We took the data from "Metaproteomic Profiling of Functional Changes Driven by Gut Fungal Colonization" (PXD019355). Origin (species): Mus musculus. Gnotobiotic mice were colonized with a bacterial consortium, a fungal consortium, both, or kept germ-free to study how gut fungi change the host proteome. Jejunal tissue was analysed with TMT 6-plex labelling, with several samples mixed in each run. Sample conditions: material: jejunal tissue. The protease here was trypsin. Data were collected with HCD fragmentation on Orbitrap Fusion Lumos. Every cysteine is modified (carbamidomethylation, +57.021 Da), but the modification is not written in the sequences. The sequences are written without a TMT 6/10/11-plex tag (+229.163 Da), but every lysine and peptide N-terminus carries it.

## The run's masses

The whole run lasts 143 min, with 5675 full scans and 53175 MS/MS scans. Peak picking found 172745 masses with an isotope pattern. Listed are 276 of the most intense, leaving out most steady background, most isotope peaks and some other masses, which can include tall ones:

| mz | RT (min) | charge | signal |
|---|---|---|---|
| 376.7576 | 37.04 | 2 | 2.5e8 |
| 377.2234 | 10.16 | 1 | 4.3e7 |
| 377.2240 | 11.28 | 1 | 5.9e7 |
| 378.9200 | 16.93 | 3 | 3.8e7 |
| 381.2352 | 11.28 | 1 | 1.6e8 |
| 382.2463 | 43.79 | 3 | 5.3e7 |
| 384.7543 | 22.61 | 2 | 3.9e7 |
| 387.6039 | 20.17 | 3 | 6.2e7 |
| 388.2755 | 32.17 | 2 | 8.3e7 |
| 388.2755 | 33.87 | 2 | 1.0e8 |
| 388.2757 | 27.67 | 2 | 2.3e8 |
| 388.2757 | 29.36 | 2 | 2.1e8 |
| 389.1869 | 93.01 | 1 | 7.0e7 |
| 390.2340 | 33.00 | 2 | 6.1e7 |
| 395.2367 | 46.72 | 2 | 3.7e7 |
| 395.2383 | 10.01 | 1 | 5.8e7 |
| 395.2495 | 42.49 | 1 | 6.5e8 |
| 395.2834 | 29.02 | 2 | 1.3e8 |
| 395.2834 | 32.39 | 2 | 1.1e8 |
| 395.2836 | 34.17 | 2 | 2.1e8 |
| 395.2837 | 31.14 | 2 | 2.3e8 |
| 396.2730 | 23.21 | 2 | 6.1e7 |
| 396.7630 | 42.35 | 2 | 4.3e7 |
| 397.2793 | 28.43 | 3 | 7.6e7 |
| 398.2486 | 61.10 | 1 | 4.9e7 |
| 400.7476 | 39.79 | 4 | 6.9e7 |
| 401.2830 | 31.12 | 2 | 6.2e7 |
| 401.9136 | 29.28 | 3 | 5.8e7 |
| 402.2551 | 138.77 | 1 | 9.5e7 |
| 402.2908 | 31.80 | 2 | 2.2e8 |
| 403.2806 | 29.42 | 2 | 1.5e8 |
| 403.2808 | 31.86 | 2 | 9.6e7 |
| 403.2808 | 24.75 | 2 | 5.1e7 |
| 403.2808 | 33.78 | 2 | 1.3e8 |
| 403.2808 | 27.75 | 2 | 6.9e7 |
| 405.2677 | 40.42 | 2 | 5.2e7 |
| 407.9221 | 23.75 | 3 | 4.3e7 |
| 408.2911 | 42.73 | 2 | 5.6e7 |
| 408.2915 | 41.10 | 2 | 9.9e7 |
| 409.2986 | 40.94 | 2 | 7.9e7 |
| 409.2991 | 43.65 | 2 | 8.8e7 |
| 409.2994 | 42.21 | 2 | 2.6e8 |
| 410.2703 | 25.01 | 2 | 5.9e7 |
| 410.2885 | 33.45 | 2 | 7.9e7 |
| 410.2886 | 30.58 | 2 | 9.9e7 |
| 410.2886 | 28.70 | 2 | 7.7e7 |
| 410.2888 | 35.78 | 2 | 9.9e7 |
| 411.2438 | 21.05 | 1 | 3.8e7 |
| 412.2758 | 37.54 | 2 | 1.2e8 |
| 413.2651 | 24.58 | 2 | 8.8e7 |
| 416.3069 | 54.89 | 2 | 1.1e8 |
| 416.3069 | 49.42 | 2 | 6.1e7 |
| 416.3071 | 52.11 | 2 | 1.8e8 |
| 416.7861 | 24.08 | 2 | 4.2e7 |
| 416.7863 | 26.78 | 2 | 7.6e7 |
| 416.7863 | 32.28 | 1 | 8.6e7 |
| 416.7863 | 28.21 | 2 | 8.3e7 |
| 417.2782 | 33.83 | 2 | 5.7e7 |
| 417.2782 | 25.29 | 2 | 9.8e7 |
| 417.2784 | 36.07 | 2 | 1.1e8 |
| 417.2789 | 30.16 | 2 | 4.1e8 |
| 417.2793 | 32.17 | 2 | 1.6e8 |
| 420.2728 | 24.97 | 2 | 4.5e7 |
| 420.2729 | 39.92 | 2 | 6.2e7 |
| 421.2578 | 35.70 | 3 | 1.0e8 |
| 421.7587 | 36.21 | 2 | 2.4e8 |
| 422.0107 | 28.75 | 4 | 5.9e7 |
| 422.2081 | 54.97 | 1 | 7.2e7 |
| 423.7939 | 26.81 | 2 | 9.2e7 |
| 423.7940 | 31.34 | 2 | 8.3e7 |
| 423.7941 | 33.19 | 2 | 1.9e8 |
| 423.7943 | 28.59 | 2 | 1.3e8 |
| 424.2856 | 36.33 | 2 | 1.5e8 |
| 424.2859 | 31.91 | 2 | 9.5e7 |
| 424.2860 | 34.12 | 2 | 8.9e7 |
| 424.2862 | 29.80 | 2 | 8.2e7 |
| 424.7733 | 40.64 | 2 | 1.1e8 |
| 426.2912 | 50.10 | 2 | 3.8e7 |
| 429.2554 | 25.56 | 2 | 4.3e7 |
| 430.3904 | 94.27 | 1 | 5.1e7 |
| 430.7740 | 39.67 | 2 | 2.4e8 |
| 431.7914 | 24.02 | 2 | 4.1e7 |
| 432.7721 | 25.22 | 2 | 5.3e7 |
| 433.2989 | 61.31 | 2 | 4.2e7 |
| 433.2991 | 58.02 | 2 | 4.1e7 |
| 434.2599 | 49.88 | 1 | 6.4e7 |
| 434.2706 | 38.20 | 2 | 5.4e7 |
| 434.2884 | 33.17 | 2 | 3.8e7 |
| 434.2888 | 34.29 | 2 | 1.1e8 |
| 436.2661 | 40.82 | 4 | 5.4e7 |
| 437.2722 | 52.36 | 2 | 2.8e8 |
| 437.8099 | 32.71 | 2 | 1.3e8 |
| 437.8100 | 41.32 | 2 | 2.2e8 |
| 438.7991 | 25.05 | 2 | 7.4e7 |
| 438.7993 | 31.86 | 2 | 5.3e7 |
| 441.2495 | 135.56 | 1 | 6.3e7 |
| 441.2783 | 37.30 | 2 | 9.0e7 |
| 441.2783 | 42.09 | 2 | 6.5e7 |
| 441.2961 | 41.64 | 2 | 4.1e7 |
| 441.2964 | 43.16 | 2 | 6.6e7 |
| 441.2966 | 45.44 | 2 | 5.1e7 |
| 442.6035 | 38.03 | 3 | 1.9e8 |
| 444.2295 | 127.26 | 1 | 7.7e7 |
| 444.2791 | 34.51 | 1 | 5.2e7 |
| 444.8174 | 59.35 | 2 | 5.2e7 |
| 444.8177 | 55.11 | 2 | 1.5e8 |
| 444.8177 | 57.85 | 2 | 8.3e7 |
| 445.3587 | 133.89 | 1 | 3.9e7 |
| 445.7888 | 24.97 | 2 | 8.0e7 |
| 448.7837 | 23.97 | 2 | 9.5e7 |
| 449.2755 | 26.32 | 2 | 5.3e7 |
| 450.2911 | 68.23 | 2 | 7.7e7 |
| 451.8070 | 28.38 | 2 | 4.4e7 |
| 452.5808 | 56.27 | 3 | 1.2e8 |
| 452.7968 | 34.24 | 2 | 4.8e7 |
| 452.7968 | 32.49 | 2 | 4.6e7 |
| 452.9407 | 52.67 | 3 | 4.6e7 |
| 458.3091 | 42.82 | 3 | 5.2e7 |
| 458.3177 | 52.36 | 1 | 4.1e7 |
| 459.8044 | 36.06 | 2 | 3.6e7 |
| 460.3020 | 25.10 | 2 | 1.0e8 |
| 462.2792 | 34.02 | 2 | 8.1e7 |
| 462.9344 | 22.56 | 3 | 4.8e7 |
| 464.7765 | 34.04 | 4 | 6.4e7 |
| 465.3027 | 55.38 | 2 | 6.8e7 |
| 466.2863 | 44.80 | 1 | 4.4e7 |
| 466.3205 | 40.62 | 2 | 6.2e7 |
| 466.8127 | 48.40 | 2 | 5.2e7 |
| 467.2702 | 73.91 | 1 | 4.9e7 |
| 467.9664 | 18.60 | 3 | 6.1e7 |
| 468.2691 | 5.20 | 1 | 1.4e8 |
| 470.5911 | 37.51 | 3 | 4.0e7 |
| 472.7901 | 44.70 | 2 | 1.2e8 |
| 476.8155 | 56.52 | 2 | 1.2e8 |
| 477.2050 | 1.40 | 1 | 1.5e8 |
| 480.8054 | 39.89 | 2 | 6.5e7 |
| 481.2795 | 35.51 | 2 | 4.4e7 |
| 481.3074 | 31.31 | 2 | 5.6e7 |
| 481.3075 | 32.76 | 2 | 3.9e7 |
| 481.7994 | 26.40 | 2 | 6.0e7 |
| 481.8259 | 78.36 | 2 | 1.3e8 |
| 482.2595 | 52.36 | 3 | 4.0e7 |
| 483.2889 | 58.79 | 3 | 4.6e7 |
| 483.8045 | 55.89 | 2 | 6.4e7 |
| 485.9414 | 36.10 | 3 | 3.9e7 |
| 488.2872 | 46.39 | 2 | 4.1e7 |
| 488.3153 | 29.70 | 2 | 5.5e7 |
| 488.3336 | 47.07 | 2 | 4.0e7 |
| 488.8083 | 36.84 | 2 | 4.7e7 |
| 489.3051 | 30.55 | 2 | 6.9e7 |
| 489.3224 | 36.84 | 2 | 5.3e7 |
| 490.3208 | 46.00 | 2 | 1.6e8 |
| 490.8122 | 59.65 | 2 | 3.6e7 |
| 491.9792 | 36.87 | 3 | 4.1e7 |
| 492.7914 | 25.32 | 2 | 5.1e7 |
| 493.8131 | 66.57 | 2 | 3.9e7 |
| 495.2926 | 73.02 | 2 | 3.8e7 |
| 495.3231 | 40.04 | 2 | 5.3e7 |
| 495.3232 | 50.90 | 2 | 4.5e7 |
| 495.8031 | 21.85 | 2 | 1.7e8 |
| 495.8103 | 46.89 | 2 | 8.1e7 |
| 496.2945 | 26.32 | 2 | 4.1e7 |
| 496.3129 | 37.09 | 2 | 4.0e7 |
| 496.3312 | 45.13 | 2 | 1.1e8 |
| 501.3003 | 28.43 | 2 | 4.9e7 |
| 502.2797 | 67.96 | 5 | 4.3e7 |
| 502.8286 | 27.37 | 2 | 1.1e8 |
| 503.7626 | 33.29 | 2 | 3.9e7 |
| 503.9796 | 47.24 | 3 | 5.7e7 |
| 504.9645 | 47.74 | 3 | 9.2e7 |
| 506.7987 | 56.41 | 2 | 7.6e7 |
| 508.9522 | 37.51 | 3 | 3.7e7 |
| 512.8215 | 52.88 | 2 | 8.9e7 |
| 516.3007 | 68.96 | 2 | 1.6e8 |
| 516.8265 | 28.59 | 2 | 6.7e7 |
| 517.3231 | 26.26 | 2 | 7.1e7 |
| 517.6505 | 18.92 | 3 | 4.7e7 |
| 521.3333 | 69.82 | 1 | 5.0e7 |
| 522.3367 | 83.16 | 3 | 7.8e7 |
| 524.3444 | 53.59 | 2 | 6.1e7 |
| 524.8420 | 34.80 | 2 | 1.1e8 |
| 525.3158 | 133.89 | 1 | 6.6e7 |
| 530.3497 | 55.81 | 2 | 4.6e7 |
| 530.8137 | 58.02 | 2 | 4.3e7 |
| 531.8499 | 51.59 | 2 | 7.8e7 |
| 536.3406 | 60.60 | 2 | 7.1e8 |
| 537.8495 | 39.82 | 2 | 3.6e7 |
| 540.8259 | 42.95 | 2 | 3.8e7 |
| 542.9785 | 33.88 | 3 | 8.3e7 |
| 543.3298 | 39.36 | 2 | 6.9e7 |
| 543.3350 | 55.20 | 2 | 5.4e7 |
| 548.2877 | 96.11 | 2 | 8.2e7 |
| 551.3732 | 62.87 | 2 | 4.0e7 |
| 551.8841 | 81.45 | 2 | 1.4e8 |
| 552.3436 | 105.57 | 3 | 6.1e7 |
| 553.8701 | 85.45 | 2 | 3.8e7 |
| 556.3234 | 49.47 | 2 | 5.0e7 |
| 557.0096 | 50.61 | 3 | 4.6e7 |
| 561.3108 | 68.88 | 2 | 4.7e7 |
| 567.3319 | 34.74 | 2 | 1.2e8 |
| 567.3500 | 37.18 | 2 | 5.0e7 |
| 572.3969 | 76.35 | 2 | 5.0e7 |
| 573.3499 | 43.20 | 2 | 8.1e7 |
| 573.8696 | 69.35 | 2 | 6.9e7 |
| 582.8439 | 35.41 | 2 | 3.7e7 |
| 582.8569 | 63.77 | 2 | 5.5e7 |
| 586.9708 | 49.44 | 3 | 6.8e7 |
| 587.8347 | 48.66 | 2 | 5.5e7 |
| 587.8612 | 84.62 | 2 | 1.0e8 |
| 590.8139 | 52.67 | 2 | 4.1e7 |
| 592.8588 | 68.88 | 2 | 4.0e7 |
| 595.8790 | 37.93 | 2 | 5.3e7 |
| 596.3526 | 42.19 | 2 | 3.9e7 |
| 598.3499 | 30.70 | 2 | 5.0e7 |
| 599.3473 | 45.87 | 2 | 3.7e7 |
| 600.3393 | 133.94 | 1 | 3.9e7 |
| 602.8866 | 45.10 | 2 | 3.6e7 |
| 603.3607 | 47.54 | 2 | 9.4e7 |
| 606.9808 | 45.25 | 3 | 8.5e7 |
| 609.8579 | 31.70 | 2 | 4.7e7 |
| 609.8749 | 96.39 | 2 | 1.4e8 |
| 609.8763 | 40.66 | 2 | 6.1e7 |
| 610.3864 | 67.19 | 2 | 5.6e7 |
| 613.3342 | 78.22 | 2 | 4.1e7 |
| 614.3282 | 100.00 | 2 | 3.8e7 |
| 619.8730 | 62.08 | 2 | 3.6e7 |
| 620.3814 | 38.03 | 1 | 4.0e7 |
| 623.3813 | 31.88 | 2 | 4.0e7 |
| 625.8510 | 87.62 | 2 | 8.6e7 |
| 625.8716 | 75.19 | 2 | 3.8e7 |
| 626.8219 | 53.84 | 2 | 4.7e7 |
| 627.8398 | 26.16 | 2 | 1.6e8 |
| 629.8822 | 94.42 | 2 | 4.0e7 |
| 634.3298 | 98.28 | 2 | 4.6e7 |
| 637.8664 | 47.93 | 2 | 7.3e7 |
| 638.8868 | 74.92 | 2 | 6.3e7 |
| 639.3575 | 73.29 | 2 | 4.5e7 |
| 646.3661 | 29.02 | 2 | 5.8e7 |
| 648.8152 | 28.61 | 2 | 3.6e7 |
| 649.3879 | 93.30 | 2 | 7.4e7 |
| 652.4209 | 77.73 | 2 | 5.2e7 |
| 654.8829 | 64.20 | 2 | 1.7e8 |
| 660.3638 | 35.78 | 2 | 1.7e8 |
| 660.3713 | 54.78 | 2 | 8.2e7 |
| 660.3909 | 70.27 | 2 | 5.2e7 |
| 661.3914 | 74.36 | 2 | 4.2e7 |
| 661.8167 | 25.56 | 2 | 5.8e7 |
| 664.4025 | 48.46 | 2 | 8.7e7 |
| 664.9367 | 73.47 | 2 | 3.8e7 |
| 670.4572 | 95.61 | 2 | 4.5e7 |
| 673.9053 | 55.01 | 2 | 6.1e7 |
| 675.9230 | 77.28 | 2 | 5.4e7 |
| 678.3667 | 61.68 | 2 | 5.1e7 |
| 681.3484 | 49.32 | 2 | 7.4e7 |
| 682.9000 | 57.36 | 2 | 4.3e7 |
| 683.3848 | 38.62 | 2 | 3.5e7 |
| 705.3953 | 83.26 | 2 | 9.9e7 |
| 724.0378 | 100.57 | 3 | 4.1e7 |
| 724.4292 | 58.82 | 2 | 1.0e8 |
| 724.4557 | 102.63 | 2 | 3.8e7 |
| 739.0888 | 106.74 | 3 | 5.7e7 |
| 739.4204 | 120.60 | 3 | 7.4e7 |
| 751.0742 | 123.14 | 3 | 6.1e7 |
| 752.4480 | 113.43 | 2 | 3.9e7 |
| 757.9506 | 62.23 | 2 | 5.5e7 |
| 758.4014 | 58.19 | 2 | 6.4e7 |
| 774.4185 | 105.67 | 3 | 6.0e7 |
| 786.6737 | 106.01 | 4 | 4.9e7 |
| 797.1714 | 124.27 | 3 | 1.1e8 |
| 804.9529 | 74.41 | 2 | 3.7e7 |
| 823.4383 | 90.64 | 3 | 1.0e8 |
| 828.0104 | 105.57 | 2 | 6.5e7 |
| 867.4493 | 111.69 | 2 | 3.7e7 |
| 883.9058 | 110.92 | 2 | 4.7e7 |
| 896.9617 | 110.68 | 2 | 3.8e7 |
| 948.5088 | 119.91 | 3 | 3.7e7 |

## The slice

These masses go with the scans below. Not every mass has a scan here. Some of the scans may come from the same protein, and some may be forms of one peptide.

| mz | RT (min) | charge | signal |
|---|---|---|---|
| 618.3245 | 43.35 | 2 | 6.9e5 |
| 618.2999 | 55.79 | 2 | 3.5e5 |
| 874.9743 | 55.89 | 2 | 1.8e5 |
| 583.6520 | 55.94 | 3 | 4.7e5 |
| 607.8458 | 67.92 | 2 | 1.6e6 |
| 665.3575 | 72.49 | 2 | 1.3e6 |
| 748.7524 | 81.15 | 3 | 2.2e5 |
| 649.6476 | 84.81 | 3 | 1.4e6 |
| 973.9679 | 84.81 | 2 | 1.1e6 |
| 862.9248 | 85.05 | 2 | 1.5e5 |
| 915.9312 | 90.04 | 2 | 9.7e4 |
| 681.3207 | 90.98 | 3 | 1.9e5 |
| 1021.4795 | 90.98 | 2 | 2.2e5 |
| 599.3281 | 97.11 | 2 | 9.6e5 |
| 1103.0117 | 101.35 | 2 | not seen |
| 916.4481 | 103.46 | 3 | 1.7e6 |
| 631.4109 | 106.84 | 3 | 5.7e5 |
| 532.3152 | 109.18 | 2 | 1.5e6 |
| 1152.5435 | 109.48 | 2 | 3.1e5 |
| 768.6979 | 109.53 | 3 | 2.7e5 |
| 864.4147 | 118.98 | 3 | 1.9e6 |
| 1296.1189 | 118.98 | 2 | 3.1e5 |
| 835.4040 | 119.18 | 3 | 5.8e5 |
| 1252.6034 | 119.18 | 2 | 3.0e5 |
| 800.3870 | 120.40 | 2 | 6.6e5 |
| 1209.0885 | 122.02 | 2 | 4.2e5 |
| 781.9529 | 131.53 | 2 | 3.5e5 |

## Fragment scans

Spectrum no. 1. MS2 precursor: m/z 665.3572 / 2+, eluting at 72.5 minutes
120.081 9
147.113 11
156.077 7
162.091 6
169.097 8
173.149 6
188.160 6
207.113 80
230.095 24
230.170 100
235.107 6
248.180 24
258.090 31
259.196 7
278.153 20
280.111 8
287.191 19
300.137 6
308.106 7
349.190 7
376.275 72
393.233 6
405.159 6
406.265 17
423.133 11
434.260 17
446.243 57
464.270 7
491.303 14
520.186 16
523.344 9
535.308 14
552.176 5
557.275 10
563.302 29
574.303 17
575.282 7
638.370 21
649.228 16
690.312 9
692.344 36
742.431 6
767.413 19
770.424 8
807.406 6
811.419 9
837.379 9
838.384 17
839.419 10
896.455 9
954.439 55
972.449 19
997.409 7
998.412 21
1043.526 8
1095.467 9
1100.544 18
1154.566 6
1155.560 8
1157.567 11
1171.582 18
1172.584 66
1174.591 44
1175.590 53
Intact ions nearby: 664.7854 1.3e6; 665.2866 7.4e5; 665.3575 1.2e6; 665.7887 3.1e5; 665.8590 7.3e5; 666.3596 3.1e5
Possible sequences:
* GFEEFDK	99%
What each peak is:
cleaved tag: 230.170
y1: 376.275
b6: 954.439
b4: 692.344
b3: 563.302
y3: 638.370
b1: 287.191
y4: 767.413
a2: 406.265
b2: 434.260
a3: 535.308
y2: 491.303
b5: 839.419
a5: 811.419
immonium F: 120.081
y5: 896.455
y6: 1043.526
a1: 259.196

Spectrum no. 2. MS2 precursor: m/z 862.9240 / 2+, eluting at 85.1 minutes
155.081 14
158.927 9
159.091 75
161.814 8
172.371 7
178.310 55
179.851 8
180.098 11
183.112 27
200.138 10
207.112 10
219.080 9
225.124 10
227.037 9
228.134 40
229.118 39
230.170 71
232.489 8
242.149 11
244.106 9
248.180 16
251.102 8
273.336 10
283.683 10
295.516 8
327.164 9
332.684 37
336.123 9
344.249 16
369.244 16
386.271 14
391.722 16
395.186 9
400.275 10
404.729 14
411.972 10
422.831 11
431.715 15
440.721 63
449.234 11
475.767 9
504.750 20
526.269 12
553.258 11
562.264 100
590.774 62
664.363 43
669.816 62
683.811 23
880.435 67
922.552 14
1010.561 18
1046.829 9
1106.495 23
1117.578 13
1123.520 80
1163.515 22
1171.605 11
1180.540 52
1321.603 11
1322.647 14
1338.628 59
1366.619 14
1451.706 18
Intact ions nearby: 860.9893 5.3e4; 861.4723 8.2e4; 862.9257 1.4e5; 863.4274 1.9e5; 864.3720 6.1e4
Possible sequences:
* RYDTDQDGWIQV	99%
What each peak is:
b7++: 562.264
b7: 1123.520
immonium W: 159.091
cleaved tag: 230.170
b5: 880.435
b8++: 590.774
a9: 1338.628
b8: 1180.540
b3: 664.363
y2-H2O: 228.134
y2-NH3: 229.118
b7-NH3: 1106.495
b9++: 683.811
b8-NH3: 1163.515
b6++: 504.750
b1: 386.271
b9: 1366.619
int(IQ): 242.149
b7-H2O++: 553.258
int(GW): 244.106

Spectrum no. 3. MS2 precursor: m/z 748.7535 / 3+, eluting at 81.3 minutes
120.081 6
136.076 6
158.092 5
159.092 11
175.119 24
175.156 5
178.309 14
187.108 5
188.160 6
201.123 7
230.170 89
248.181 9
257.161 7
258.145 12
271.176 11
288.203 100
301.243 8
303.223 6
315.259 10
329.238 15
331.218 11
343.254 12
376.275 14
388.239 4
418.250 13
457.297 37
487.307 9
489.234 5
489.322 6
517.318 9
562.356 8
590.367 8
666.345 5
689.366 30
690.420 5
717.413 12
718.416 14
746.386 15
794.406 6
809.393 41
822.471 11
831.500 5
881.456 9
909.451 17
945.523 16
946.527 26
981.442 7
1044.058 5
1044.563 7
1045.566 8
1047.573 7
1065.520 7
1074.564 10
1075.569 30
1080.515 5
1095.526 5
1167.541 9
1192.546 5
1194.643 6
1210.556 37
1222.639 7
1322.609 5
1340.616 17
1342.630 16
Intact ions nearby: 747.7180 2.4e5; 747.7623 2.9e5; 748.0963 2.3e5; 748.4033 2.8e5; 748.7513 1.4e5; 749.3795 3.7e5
Possible sequences:
* IYCQVGDKPYWK	85%
What each peak is:
cleaved tag: 230.170
y1: 376.275
y8-NH3++: 717.413
b1: 343.254
y4: 822.471
immonium W: 159.092
a1: 315.259
y5++: 590.367
y2: 562.356
b7: 1065.520
b4: 794.406
immonium Y: 136.076
b3: 666.345

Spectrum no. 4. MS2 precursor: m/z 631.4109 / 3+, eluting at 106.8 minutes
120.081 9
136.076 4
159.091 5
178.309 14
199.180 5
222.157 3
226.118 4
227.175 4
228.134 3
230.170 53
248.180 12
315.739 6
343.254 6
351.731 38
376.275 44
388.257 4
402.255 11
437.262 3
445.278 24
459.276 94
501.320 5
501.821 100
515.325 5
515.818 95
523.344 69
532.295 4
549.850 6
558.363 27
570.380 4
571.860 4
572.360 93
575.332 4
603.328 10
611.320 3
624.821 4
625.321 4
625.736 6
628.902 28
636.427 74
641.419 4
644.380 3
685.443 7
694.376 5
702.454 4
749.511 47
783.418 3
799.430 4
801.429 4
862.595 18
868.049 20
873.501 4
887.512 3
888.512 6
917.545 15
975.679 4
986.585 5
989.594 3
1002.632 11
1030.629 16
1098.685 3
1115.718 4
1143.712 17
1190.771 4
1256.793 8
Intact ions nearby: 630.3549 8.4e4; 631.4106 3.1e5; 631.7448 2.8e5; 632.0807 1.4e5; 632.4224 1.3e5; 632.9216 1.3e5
Possible sequences:
* KDTNLLILFK	99%
What each peak is:
b5++: 515.818
b4++: 459.276
b6++: 572.360
y3: 636.427
y2: 523.344
cleaved tag: 230.170
y4: 749.511
y1: 376.275
b2++: 351.731
b7++: 628.902
y5: 862.595
b6: 1143.712
b5: 1030.629
b4: 917.545
b3++: 402.255
a5: 1002.632
immonium F: 120.081
b7: 1256.793
b8++: 685.443
prec-NH3+++: 625.736
int(LL-CO): 199.180
a6: 1115.718
int(LL): 227.175
y6: 975.679
b2: 702.454
y8: 1190.771
int(NL): 228.134

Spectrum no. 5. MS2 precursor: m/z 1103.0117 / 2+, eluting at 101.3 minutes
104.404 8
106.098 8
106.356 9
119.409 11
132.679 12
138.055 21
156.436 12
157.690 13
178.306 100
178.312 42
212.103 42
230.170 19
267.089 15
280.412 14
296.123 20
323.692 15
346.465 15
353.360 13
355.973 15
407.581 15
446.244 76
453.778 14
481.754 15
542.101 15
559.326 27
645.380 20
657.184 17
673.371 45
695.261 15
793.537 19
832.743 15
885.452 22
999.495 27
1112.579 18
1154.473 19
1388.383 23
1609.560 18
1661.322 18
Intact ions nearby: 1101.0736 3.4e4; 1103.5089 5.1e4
Possible sequences:
* TDLNPDNLQGGDDLDPNY	90%
What each peak is:
b2: 446.244
b4: 673.371
b3: 559.326
b7: 999.495
b6: 885.452
a4: 645.380
y2: 296.123
cleaved tag: 230.170
b8: 1112.579

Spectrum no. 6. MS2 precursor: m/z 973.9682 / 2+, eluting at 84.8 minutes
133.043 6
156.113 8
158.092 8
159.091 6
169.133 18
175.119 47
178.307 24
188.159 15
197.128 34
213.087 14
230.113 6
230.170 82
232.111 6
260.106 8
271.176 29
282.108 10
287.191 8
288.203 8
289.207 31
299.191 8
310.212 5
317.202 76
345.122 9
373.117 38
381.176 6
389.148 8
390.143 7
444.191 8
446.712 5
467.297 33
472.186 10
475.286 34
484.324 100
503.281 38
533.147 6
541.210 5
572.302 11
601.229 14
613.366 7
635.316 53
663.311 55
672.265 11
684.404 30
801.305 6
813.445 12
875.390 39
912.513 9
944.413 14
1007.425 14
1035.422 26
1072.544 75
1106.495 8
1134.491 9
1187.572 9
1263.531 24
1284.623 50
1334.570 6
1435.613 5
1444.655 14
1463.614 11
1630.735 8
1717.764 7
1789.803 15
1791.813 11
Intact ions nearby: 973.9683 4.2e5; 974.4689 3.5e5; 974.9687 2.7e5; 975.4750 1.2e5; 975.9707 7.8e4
Possible sequences:
* SWCPDCVEAEPVIR	99%
What each peak is:
y4: 484.324
cleaved tag: 230.170
b1: 317.202
y9: 1072.544
b3: 663.311
a3: 635.316
y11: 1284.623
y1: 175.119
b5: 875.390
int(CPD): 373.117
b2: 503.281
int(PV): 197.128
a2: 475.286
y4-NH3: 467.297
a1: 289.207
y6: 684.404
y2-NH3: 271.176
b6: 1035.422
b8: 1263.531
int(PV-CO): 169.133
y12: 1444.655
int(PD): 213.087
int(PDCVE): 601.229
a6: 1007.425
y7: 813.445
b10: 1463.614
int(PDCVEA): 672.265
int(PDCV): 472.186
b7: 1134.491
y8: 912.513
y10: 1187.572
y13: 1630.735
int(CVE): 389.148
int(CV): 260.106
a7: 1106.495
y2: 288.203
y1-NH3: 158.092
y5: 613.366
int(CV-CO): 232.111
b9: 1334.570
immonium C(cam): 133.043
immonium W: 159.091
int(CPDC): 533.147
a10: 1435.613
int(PVI): 310.212

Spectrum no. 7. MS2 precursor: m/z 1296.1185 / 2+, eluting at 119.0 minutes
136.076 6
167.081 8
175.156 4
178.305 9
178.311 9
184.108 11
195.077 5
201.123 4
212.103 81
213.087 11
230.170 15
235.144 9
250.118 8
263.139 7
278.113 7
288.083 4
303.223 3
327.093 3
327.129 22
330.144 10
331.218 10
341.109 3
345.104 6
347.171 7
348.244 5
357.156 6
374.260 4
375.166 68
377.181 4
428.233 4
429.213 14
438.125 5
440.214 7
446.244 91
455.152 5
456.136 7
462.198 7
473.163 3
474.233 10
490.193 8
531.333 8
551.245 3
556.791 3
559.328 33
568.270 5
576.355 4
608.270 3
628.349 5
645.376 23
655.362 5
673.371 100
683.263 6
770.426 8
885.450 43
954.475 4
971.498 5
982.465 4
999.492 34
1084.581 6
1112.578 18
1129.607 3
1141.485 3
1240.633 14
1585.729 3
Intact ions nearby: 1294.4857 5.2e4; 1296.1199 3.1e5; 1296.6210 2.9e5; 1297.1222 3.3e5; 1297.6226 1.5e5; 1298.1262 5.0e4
Against scan 5, the neutral mass is about 386.21 Da heavier. Recurring here: scan 5's b2, b3, b4, b6, b7 and b8.
Possible sequences:
* TDLNPDNLQGGDDLDPNYVLSS	90%
What each peak is:
b4: 673.371
b2: 446.244
int(NP): 212.103
int(PNY): 375.166
b6: 885.450
b7: 999.492
b3: 559.328
a4: 645.376
int(NPD): 327.129
b8: 1112.578
cleaved tag: 230.170
b9: 1240.633
int(PD): 213.087
int(NP-CO): 184.108
int(PNYV): 474.233
b1: 331.218
int(YV-CO): 235.144
int(DPNY): 490.193
a3: 531.333
b5: 770.426
int(NY-CO): 250.118
int(NY): 278.113
int(DLNP): 440.214
int(YV): 263.139
int(GGDD): 345.104
a8: 1084.581
immonium Y: 136.076
b4-H2O: 655.362
a7: 971.498
int(PDNLQ): 568.270
int(GDD): 288.083
int(NYV): 377.181
int(LS): 201.123
b2-H2O: 428.233
b7-NH3: 982.465
a1: 303.223

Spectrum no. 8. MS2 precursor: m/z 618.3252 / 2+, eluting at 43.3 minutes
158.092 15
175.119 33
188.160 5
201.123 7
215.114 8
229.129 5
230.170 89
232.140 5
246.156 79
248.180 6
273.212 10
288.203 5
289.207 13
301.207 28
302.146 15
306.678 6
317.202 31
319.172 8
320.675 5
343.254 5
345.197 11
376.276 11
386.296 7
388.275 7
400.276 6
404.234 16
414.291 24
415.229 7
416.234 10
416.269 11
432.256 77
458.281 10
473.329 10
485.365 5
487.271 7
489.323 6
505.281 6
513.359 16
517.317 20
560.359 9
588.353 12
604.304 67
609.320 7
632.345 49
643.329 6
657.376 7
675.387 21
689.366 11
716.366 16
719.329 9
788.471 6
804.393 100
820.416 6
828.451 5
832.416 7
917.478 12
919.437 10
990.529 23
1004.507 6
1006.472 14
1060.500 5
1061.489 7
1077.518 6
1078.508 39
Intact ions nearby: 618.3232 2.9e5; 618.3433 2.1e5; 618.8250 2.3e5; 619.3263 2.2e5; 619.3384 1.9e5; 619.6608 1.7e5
Possible sequences:
* SSLDGDLSGR	99%
What each peak is:
b6: 804.393
cleaved tag: 230.170
y4: 432.256
y6: 604.304
b4: 632.345
y1: 175.119
b1: 317.202
b3: 517.317
b2: 404.234
y1-NH3: 158.092
y3-NH3: 302.146
a1: 289.207
b7: 917.478
b5: 689.366
y7: 719.329
y2-NH3: 215.114
y3: 319.172
int(SL): 201.123
prec-H2O++: 609.320
y8: 832.416
y4-NH3: 415.229
a3: 489.323
b8: 1004.507
y2: 232.140

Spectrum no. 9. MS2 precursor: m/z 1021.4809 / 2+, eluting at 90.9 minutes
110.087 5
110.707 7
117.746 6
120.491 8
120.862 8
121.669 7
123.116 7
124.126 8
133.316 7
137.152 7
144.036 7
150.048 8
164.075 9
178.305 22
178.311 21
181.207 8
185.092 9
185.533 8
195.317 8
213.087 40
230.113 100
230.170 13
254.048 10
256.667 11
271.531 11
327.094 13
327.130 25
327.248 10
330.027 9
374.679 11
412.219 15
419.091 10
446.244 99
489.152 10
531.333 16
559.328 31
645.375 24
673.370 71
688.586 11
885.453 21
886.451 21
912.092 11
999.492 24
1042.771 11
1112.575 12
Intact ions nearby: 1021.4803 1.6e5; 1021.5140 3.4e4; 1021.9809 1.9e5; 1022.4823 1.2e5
Relative to scan 5, the neutral mass is about 163.06 Da lighter. The peaks in common include scan 5's b2, b3, b4, b6, b7 and b8.
Possible sequences:
* TDLNPDNLQGGDDLDPN	85%
What each peak is:
y2: 230.113
b2: 446.244
b4: 673.370
y2-NH3: 213.087
b3: 559.328
y3-H2O: 327.130
a4: 645.375
b7: 999.492
b6 M+1: 886.451
b6: 885.453
a3: 531.333
cleaved tag: 230.170
b8: 1112.575

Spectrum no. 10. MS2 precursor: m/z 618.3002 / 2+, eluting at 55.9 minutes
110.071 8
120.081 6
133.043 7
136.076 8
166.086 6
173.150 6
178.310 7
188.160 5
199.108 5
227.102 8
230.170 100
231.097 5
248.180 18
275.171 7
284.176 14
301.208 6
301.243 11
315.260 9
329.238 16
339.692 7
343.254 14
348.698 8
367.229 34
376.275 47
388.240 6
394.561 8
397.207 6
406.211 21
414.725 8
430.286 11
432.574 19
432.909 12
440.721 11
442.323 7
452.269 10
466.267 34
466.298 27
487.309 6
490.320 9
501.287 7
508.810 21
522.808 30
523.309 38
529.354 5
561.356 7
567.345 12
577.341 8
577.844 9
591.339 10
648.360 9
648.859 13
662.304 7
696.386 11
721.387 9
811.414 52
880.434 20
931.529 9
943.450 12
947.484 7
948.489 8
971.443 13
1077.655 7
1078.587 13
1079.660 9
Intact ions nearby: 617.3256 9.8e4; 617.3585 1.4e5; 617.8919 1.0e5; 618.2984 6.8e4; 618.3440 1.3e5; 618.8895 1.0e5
Possible sequences:
* HVTEDCVF	99%
What each peak is:
cleaved tag: 230.170
b5: 811.414
b1: 367.229
b2: 466.298
b5++: 406.211
b6: 971.443
b3: 567.345
a6: 943.450
b4: 696.386
b4++: 348.698
immonium H: 110.071
b4-H2O++: 339.692
immonium C(cam): 133.043
y1: 166.086
immonium F: 120.081
b5-H2O++: 397.207

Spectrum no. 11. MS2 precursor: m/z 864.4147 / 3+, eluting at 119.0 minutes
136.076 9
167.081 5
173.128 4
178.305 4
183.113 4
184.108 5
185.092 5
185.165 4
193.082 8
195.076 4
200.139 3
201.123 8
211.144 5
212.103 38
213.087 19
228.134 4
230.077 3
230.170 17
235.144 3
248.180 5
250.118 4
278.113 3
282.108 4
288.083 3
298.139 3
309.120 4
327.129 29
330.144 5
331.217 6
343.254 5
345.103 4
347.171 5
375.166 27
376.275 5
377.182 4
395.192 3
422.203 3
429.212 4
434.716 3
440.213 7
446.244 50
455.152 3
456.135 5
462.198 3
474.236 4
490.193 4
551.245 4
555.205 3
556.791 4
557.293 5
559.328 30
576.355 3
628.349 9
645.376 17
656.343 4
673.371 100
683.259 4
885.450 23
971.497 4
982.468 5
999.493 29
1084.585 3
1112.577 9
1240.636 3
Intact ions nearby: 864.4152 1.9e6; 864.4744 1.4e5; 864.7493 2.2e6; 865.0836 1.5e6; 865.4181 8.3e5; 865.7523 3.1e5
The same neutral mass as scan 7, in a different charge state and at about the same time. Recurring here: scan 7's b1, b2, b3, b4, b6, b7, b8 and b9.
Possible sequences:
* TDLNPDNLQGGDDLDPNYVLSS	90%
What each peak is:
b4: 673.371
b2: 446.244
int(NP): 212.103
b3: 559.328
b7: 999.493
int(NPD): 327.129
int(PNY): 375.166
b6: 885.450
int(PD): 213.087
cleaved tag: 230.170
a4: 645.376
b8: 1112.577
immonium Y: 136.076
int(LS): 201.123
y2: 193.082
int(DLNP): 440.213
b1: 331.217
int(PD-CO): 185.092
int(NP-CO): 184.108
b7-NH3: 982.468
int(LN): 228.134
int(DPNY): 490.193
int(GGDD): 345.103
a7: 971.497
int(PNYV): 474.236
int(LS-CO): 173.128
b4-NH3: 656.343
int(NYV): 377.182
int(NY-CO): 250.118
int(LS-H2O): 183.113
int(NY): 278.113
int(DN): 230.077
b9: 1240.636
int(GDD): 288.083
a8: 1084.585
int(LN-CO): 200.139

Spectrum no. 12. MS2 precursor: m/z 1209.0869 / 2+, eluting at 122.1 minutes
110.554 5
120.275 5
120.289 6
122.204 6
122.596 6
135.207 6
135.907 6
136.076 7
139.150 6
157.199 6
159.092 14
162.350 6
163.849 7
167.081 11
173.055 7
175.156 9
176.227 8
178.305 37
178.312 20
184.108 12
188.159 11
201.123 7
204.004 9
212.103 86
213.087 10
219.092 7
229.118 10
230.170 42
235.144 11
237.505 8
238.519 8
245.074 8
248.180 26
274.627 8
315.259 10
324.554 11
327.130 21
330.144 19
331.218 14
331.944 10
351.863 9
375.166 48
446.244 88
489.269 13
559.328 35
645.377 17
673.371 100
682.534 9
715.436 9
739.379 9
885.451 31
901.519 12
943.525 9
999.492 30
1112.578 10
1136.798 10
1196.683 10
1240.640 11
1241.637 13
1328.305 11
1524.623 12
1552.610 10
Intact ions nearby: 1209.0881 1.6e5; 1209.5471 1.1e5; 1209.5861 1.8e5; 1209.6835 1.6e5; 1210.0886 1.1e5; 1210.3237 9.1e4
Relative to scan 11, the neutral mass is about 174.06 Da lighter. The peaks in common include that scan's b1, b2, b3, b4, b6, b7, b8 and b9.
Possible sequences:
* TDLNPDNLQGGDDLDPNYVL	85%
What each peak is:
b4: 673.371
b2: 446.244
int(PNY): 375.166
cleaved tag: 230.170
b3: 559.328
b6: 885.451
b7: 999.492
int(NPD): 327.130
a4: 645.377
b1: 331.218
b9 M+1: 1241.637
b9: 1240.640
b8: 1112.578
immonium Y: 136.076

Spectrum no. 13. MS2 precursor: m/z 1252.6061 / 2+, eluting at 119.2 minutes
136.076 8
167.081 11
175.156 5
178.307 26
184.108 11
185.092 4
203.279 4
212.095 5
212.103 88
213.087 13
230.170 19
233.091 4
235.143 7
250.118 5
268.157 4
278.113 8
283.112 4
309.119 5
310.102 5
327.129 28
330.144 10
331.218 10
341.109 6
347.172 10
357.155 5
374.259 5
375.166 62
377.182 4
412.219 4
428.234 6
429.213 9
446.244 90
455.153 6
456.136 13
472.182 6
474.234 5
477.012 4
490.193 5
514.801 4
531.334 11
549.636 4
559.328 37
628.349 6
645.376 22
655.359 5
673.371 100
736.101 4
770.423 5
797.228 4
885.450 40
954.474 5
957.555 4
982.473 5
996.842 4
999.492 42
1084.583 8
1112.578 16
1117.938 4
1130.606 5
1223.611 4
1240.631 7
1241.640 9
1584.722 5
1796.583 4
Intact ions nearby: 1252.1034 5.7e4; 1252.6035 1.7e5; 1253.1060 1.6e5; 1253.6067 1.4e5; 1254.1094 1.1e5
Against scan 11, this peptide measures about 87.02 Da lighter. Recurring here: that scan's b1, b2, b3, b4, b6, b7, b8 and b9.
Possible sequences:
* TDLNPDNLQGGDDLDPNYVLS	99%
What each peak is:
b4: 673.371
b2: 446.244
int(NP): 212.103
int(PNY): 375.166
b7: 999.492
b6: 885.450
b3: 559.328
int(NPD): 327.129
a4: 645.376
cleaved tag: 230.170
b8: 1112.578
int(PD): 213.087
int(NP-CO): 184.108
a3: 531.334
b1: 331.218
b9 M+1: 1241.640
a8: 1084.583
immonium Y: 136.076
int(NY): 278.113
b9: 1240.631
b2-H2O: 428.234
int(PNYV): 474.234
int(NY-CO): 250.118
b7-NH3: 982.473
b13: 1584.722
int(DPNY): 490.193
b5: 770.423
b4-H2O: 655.359
int(NYV): 377.182
int(PD-CO): 185.092
b9-NH3: 1223.611

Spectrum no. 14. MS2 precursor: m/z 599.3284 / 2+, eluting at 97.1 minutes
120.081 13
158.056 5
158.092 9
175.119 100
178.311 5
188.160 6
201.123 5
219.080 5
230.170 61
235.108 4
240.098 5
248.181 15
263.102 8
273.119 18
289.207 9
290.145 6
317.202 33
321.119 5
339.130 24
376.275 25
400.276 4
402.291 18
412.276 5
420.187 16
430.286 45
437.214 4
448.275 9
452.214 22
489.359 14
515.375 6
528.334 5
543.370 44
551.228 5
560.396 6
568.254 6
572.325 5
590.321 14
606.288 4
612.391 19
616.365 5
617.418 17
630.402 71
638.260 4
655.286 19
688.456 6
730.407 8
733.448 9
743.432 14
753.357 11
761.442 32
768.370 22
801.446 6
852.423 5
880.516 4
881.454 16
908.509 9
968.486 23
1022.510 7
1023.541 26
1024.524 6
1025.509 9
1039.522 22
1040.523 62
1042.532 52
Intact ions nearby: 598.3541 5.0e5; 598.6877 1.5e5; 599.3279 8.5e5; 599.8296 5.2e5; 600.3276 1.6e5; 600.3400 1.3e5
Possible sequences:
* SIISMFDR	99%
What each peak is:
y1: 175.119
b4: 630.402
cleaved tag: 230.170
b2: 430.286
b3: 543.370
b1: 317.202
b5: 761.442
b7: 1023.541
y6: 768.370
y5: 655.286
b4-H2O: 612.391
y2-NH3: 273.119
a2: 402.291
y3-NH3: 420.187
y7: 881.454
b5-H2O: 743.432
prec-H2O++: 590.321
immonium F: 120.081
b6: 908.509
y1-NH3: 158.092
a1: 289.207
a5: 733.448
int(FD): 263.102
y2: 290.145
y4: 568.254
a3: 515.375
y4-NH3: 551.228
b2-H2O: 412.276
int(IS): 201.123
int(SM): 219.080
int(FD-CO): 235.108
a6: 880.516
y3: 437.214
y5-NH3: 638.260

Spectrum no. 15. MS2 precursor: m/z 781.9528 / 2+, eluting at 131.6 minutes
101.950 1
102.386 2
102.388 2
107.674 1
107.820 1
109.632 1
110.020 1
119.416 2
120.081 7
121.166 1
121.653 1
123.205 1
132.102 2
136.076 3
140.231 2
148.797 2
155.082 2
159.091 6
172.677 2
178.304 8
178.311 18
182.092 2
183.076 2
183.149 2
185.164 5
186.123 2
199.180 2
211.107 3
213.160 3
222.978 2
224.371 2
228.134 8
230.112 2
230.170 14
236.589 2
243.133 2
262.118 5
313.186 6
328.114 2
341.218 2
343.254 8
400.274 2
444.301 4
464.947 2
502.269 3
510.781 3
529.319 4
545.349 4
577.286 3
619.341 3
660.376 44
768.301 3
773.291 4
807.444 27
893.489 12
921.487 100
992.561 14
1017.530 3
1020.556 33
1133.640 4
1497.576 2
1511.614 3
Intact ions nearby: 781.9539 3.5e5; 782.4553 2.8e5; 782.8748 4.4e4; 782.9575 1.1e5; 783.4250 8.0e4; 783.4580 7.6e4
Possible sequences:
* LTTDFNVIVQAL	99%
What each peak is:
b6: 921.487
b4: 660.376
b7: 1020.556
b5: 807.444
cleaved tag: 230.170
a7: 992.561
a6: 893.489
b1: 343.254
int(VQ): 228.134
immonium F: 120.081
y3-H2O: 313.186
int(FN): 262.118
int(VI-CO): 185.164
b3: 545.349
b8: 1133.640
b2: 444.301
int(VI): 213.160
int(IVQ): 341.218
y1: 132.102

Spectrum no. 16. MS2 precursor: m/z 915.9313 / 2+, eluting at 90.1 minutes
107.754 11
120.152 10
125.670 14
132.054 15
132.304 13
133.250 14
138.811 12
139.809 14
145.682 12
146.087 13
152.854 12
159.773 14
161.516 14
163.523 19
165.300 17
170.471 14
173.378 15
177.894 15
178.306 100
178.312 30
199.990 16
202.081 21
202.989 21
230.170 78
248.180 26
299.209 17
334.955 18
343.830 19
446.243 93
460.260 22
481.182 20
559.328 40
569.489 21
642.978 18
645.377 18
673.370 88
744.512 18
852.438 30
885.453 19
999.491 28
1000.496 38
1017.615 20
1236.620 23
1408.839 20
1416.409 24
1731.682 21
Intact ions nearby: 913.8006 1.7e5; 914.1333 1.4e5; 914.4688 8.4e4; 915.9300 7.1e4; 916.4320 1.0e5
Relative to scan 9, the neutral mass is about 211.10 Da lighter. Shared peaks include that scan's b2, b3, b4, b6 and b7.
Possible sequences:
* TDLNPDNLQGGDDLD	70%
What each peak is:
b2: 446.243
b4: 673.370
cleaved tag: 230.170
b3: 559.328
b7: 999.491
b6: 885.453
a4: 645.377

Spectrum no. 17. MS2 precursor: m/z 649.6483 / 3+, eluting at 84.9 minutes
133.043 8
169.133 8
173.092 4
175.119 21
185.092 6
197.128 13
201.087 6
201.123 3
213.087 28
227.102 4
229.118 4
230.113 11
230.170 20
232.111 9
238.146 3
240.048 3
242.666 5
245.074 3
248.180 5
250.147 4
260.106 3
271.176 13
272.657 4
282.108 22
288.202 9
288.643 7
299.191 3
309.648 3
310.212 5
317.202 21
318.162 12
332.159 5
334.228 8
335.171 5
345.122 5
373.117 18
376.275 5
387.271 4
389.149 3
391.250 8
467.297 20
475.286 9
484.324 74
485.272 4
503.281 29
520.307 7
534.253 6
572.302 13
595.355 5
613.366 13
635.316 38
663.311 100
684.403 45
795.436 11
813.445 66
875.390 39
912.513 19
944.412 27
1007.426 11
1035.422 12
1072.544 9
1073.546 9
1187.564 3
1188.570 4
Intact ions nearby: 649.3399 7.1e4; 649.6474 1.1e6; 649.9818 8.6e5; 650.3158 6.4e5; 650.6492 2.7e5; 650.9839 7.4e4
Same neutral mass as scan 6, in a different charge state and at about the same time. The peaks in common include scan 6's y2, y4, y5, y6, y7, y8, y9 and y10.
Possible sequences:
* SWCPDCVEAEPVIR	99%
What each peak is:
b3: 663.311
y4: 484.324
y7: 813.445
y6: 684.403
b5: 875.390
a3: 635.316
b2: 503.281
int(PD): 213.087
b1: 317.202
y1: 175.119
y4-NH3: 467.297
cleaved tag: 230.170
y8: 912.513
int(CPD): 373.117
y2-NH3: 271.176
y5: 613.366
int(PV): 197.128
b6: 1035.422
a6: 1007.426
y7-H2O: 795.436
int(CV-CO): 232.111
y9 M+1: 1073.546
y9: 1072.544
y2: 288.202
a2: 475.286
immonium C(cam): 133.043
int(PV-CO): 169.133
int(EA): 201.087
int(PD-CO): 185.092
int(PVI): 310.212
y4++: 242.666
y5-H2O: 595.355
y3: 387.271
int(EP): 227.102
int(VE): 229.118
y10 M+1: 1188.570
b2-H2O: 485.272
int(EA-CO): 173.092
int(CV): 260.106
int(VE-CO): 201.123
int(CVE): 389.149
y10: 1187.564

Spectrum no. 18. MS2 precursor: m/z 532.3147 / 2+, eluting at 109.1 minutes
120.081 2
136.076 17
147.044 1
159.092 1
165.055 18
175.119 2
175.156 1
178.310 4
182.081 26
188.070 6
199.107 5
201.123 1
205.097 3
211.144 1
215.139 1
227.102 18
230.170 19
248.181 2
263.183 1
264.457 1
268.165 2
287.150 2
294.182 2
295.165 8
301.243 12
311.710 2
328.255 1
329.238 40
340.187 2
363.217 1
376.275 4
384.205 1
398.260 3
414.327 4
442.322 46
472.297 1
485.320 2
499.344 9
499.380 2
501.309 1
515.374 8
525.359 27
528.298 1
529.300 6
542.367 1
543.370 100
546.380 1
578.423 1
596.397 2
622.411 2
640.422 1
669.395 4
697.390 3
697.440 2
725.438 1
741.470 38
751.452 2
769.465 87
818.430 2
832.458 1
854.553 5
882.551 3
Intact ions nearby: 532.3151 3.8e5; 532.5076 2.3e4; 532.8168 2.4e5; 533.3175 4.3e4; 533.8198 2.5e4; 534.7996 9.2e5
Possible sequences:
* VLTPELY	99%
What each peak is:
b3: 543.370
b5: 769.465
b2: 442.322
b1: 329.238
a5: 741.470
b3-H2O: 525.359
y1: 182.081
cleaved tag: 230.170
int(PE): 227.102
immonium Y: 136.076
a1: 301.243
y2: 295.165
a3: 515.374
int(TP): 199.107
a6: 854.553
a2: 414.327
b6: 882.551
b5-H2O: 751.452
b4-H2O: 622.411
int(PEL): 340.187
b4: 640.422
int(LT): 215.139

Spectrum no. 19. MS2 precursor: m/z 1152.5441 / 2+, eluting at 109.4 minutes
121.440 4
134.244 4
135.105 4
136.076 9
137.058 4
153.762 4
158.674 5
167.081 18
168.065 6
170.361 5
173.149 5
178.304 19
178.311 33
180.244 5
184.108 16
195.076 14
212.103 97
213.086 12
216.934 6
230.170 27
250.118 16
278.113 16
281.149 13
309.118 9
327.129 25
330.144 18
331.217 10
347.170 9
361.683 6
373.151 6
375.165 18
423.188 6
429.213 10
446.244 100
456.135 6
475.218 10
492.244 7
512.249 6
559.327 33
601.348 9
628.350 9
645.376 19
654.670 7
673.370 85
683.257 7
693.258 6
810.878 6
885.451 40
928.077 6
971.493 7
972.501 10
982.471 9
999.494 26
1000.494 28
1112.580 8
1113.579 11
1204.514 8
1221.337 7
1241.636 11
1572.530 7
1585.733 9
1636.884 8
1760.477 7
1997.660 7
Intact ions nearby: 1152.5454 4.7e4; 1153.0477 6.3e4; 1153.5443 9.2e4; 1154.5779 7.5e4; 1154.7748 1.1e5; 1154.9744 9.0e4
Against scan 5, the neutral mass is about 99.06 Da heavier. The peaks in common include scan 5's b2, b3, b4, b6, b7 and b8.
Possible sequences:
* TDLNPDNLQGGDDLDPNYV	99%
What each peak is:
b2: 446.244
b4: 673.370
b6: 885.451
b3: 559.327
b7 M+1: 1000.494
cleaved tag: 230.170
b7: 999.494
int(NPD): 327.129
a4: 645.376
int(PNY): 375.165
y2: 281.149
b8 M+1: 1113.579
b1: 331.217
y4-NH3: 475.218
immonium Y: 136.076
b7-NH3: 982.471
b8: 1112.580
y4: 492.244
a7: 971.493

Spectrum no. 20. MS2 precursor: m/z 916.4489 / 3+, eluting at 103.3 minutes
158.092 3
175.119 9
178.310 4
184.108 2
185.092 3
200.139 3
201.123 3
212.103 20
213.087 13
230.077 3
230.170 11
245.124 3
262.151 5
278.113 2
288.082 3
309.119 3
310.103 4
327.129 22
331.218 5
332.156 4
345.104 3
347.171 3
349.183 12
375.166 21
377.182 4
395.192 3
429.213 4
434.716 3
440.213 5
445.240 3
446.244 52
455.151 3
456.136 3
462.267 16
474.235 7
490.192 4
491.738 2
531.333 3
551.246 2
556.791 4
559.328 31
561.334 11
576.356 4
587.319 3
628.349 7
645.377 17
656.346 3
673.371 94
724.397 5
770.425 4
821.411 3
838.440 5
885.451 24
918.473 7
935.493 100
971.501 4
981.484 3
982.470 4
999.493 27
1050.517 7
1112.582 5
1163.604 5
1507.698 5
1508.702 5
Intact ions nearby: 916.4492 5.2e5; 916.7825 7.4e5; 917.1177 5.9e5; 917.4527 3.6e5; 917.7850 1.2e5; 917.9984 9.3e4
Compared with scan 7, the neutral mass is about 156.10 Da heavier. Shared peaks include that scan's b1, b2, b3, b4, b5, b6, b7 and b8.
Possible sequences:
* TDLNPDNLQGGDDLDPNYVLSSR	99%
What each peak is:
y8: 935.493
b4: 673.371
b2: 446.244
b3: 559.328
b7: 999.493
b6: 885.451
int(NPD): 327.129
int(PNY): 375.166
int(NP): 212.103
a4: 645.377
y4: 462.267
int(PD): 213.087
y3: 349.183
cleaved tag: 230.170
y5: 561.334
y1: 175.119
int(PNYV): 474.235
y8-NH3: 918.473
y9: 1050.517
int(DLNP): 440.213
y2: 262.151
y6: 724.397
b1: 331.218
y14 M+1: 1508.702
y14: 1507.698
y10: 1163.604
y7: 838.440
b8: 1112.582
int(NYV): 377.182
int(DPNY): 490.192
b5: 770.425
b7-NH3: 982.470
y3-NH3: 332.156
a7: 971.501
int(PD-CO): 185.092
int(DN): 230.077
a3: 531.333
y7-NH3: 821.411
b7-H2O: 981.484
y1-NH3: 158.092
b4-NH3: 656.346
int(GGDD): 345.104
int(PNYVL): 587.319
int(GDD): 288.082
y2-NH3: 245.124
int(LS): 201.123
y4-NH3: 445.240
int(NP-CO): 184.108
int(NY): 278.113

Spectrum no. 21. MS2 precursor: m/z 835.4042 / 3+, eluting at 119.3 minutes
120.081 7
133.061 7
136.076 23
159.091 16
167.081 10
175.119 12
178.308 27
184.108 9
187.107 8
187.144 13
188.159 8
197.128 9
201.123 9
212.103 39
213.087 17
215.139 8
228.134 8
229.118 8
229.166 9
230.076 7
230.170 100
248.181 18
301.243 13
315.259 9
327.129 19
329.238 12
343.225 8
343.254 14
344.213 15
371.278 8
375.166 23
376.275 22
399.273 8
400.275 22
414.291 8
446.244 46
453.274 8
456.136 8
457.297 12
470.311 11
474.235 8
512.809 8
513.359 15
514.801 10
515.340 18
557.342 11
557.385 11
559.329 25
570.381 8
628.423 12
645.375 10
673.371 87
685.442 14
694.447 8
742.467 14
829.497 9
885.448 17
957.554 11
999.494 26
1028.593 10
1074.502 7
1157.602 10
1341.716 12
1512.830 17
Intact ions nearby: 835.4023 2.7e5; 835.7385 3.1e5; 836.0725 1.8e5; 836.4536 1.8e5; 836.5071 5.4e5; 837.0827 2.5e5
Same neutral mass as scan 13, in a different charge state and at about the same time. Shared peaks include that scan's b2, b3, b4, b6 and b7.
Possible sequences:
* TDLNPDNLQGGDDLDPNYVLS	85%
What each peak is:
cleaved tag: 230.170
b4: 673.371
b2: 446.244
b7: 999.494
b3: 559.329
immonium Y: 136.076
int(PNY): 375.166
int(NPD): 327.129
b6: 885.448
a4: 645.375
y2-H2O: 201.123
int(PNYV): 474.235
int(GGD): 230.076

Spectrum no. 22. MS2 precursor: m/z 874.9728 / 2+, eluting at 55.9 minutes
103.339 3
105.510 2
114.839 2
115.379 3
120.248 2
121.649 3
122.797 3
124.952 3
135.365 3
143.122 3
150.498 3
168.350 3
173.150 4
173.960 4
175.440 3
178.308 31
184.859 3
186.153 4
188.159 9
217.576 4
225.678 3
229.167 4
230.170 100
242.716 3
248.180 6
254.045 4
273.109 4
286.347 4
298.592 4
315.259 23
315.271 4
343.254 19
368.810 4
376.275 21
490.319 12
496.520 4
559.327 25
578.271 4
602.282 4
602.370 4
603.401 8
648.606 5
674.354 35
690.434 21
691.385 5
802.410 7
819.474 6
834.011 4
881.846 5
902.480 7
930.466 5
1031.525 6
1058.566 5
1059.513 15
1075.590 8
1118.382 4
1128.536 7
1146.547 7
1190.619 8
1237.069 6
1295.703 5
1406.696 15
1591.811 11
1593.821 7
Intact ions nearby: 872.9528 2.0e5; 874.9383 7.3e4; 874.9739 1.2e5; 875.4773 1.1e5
Possible sequences:
* ITDDQQESLNK	99%
What each peak is:
cleaved tag: 230.170
b4: 674.354
b3: 559.327
a1: 315.259
y1: 376.275
y4: 690.434
b1: 343.254
y10: 1406.696
b7: 1059.513
y2: 490.319
y3: 603.401
y8: 1190.619
y7: 1075.590
b8-H2O: 1128.536
b8: 1146.547
b5: 802.410
a6: 902.480
y5: 819.474
a7: 1031.525
b6: 930.466
y7-NH3: 1058.566

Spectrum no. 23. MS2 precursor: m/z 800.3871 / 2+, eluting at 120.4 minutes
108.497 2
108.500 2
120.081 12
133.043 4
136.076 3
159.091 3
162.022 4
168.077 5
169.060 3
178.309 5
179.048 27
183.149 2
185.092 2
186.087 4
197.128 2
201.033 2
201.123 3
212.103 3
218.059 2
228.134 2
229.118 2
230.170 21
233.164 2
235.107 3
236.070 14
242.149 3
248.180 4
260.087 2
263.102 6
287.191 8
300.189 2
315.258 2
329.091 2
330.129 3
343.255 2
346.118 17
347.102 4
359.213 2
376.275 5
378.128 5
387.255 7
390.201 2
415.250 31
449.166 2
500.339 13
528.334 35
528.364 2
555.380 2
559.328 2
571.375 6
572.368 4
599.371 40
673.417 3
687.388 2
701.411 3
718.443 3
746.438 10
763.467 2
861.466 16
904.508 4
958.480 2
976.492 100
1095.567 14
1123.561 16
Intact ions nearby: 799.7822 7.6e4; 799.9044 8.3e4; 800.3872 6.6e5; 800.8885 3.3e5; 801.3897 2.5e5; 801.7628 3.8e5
Possible sequences:
* GQIAFDDFIQGC	99%
What each peak is:
b7: 976.492
b4: 599.371
b3: 528.334
b2: 415.250
y1: 179.048
cleaved tag: 230.170
y3-H2O: 346.118
b6: 861.466
b8: 1123.561
a8: 1095.567
y2: 236.070
a3: 500.339
immonium F: 120.081
b5: 746.438
b1: 287.191
a2: 387.255
int(FD): 263.102
a4: 571.375
int(FDD): 378.128
int(QG): 186.087
immonium C(cam): 133.043
y3-NH3: 347.102
int(FD-CO): 235.107
a5: 718.443
int(QI): 242.149
int(AFDD): 449.166
y2-H2O: 218.059
b7-H2O: 958.480

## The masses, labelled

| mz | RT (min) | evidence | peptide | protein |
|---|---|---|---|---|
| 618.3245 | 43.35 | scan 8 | SSLDGDLSGR | Ckb |
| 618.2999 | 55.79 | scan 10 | HVTEDCVF | Txndc17 |
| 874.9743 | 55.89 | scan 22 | ITDDQQESLNK | Ssb |
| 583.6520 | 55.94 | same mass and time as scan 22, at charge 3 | ITDDQQESLNK | Ssb |
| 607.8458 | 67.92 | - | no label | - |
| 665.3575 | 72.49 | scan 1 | GFEEFDK | Txndc17 |
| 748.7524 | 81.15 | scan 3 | IYCQVGDKPYWK | Txndc17 |
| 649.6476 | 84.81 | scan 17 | SWCPDCVEAEPVIR | Txndc17 |
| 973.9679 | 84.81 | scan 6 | SWCPDCVEAEPVIR | Txndc17 |
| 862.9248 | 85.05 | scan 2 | RYDTDQDGWIQV | Pdcd6 |
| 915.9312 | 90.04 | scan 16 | TDLNPDNLQGGDDLD (uncertain) | Ckb, if the peptide is right |
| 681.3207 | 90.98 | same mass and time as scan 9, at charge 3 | TDLNPDNLQGGDDLDPN | Ckb |
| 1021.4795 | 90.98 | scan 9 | TDLNPDNLQGGDDLDPN | Ckb |
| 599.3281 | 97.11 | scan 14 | SIISMFDR | Pdcd6 |
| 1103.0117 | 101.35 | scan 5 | TDLNPDNLQGGDDLDPNY | Ckb |
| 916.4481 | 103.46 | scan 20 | TDLNPDNLQGGDDLDPNYVLSSR | Ckb |
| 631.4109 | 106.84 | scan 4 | KDTNLLILFK | Ssb |
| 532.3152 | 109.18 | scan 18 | VLTPELY | Ckb |
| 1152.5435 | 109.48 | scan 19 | TDLNPDNLQGGDDLDPNYV | Ckb |
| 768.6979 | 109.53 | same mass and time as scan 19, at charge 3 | TDLNPDNLQGGDDLDPNYV | Ckb |
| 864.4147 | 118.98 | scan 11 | TDLNPDNLQGGDDLDPNYVLSS | Ckb |
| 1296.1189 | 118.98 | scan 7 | TDLNPDNLQGGDDLDPNYVLSS | Ckb |
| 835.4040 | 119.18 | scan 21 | TDLNPDNLQGGDDLDPNYVLS | Ckb |
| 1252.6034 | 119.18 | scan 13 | TDLNPDNLQGGDDLDPNYVLS | Ckb |
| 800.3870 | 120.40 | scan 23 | GQIAFDDFIQGC | Pdcd6 |
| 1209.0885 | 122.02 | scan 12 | TDLNPDNLQGGDDLDPNYVL | Ckb |
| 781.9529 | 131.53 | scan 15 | LTTDFNVIVQAL | Ssb |

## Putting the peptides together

- Scans 1, 3, 6, 10 and 17: 4 peptides of Thioredoxin domain-containing protein 17 (Txndc17, Q9CQM5). These scans cover residues 11-17, 41-54 and 59-78 of its 123 residues.
- Scans 2, 14 and 23: 3 peptides of Programmed cell death protein 6 (Pdcd6, P12815). These scans cover residues 67-74, 144-155 and 167-178 of its 191 residues.
- Scans 4, 15 and 22: 3 peptides of Lupus La protein homolog (Ssb, P32067). These scans cover residues 61-72, 176-185 and 317-327 of its 415 residues.
- Scans 5, 7, 8, 9, 11, 12, 13, 18, 19, 20 and 21: 9 peptides of Creatine kinase B-type (Ckb, Q04447). These scans cover residues 33-39, 108-130 and 163-172 of its 381 residues. Scan 16 may belong here too.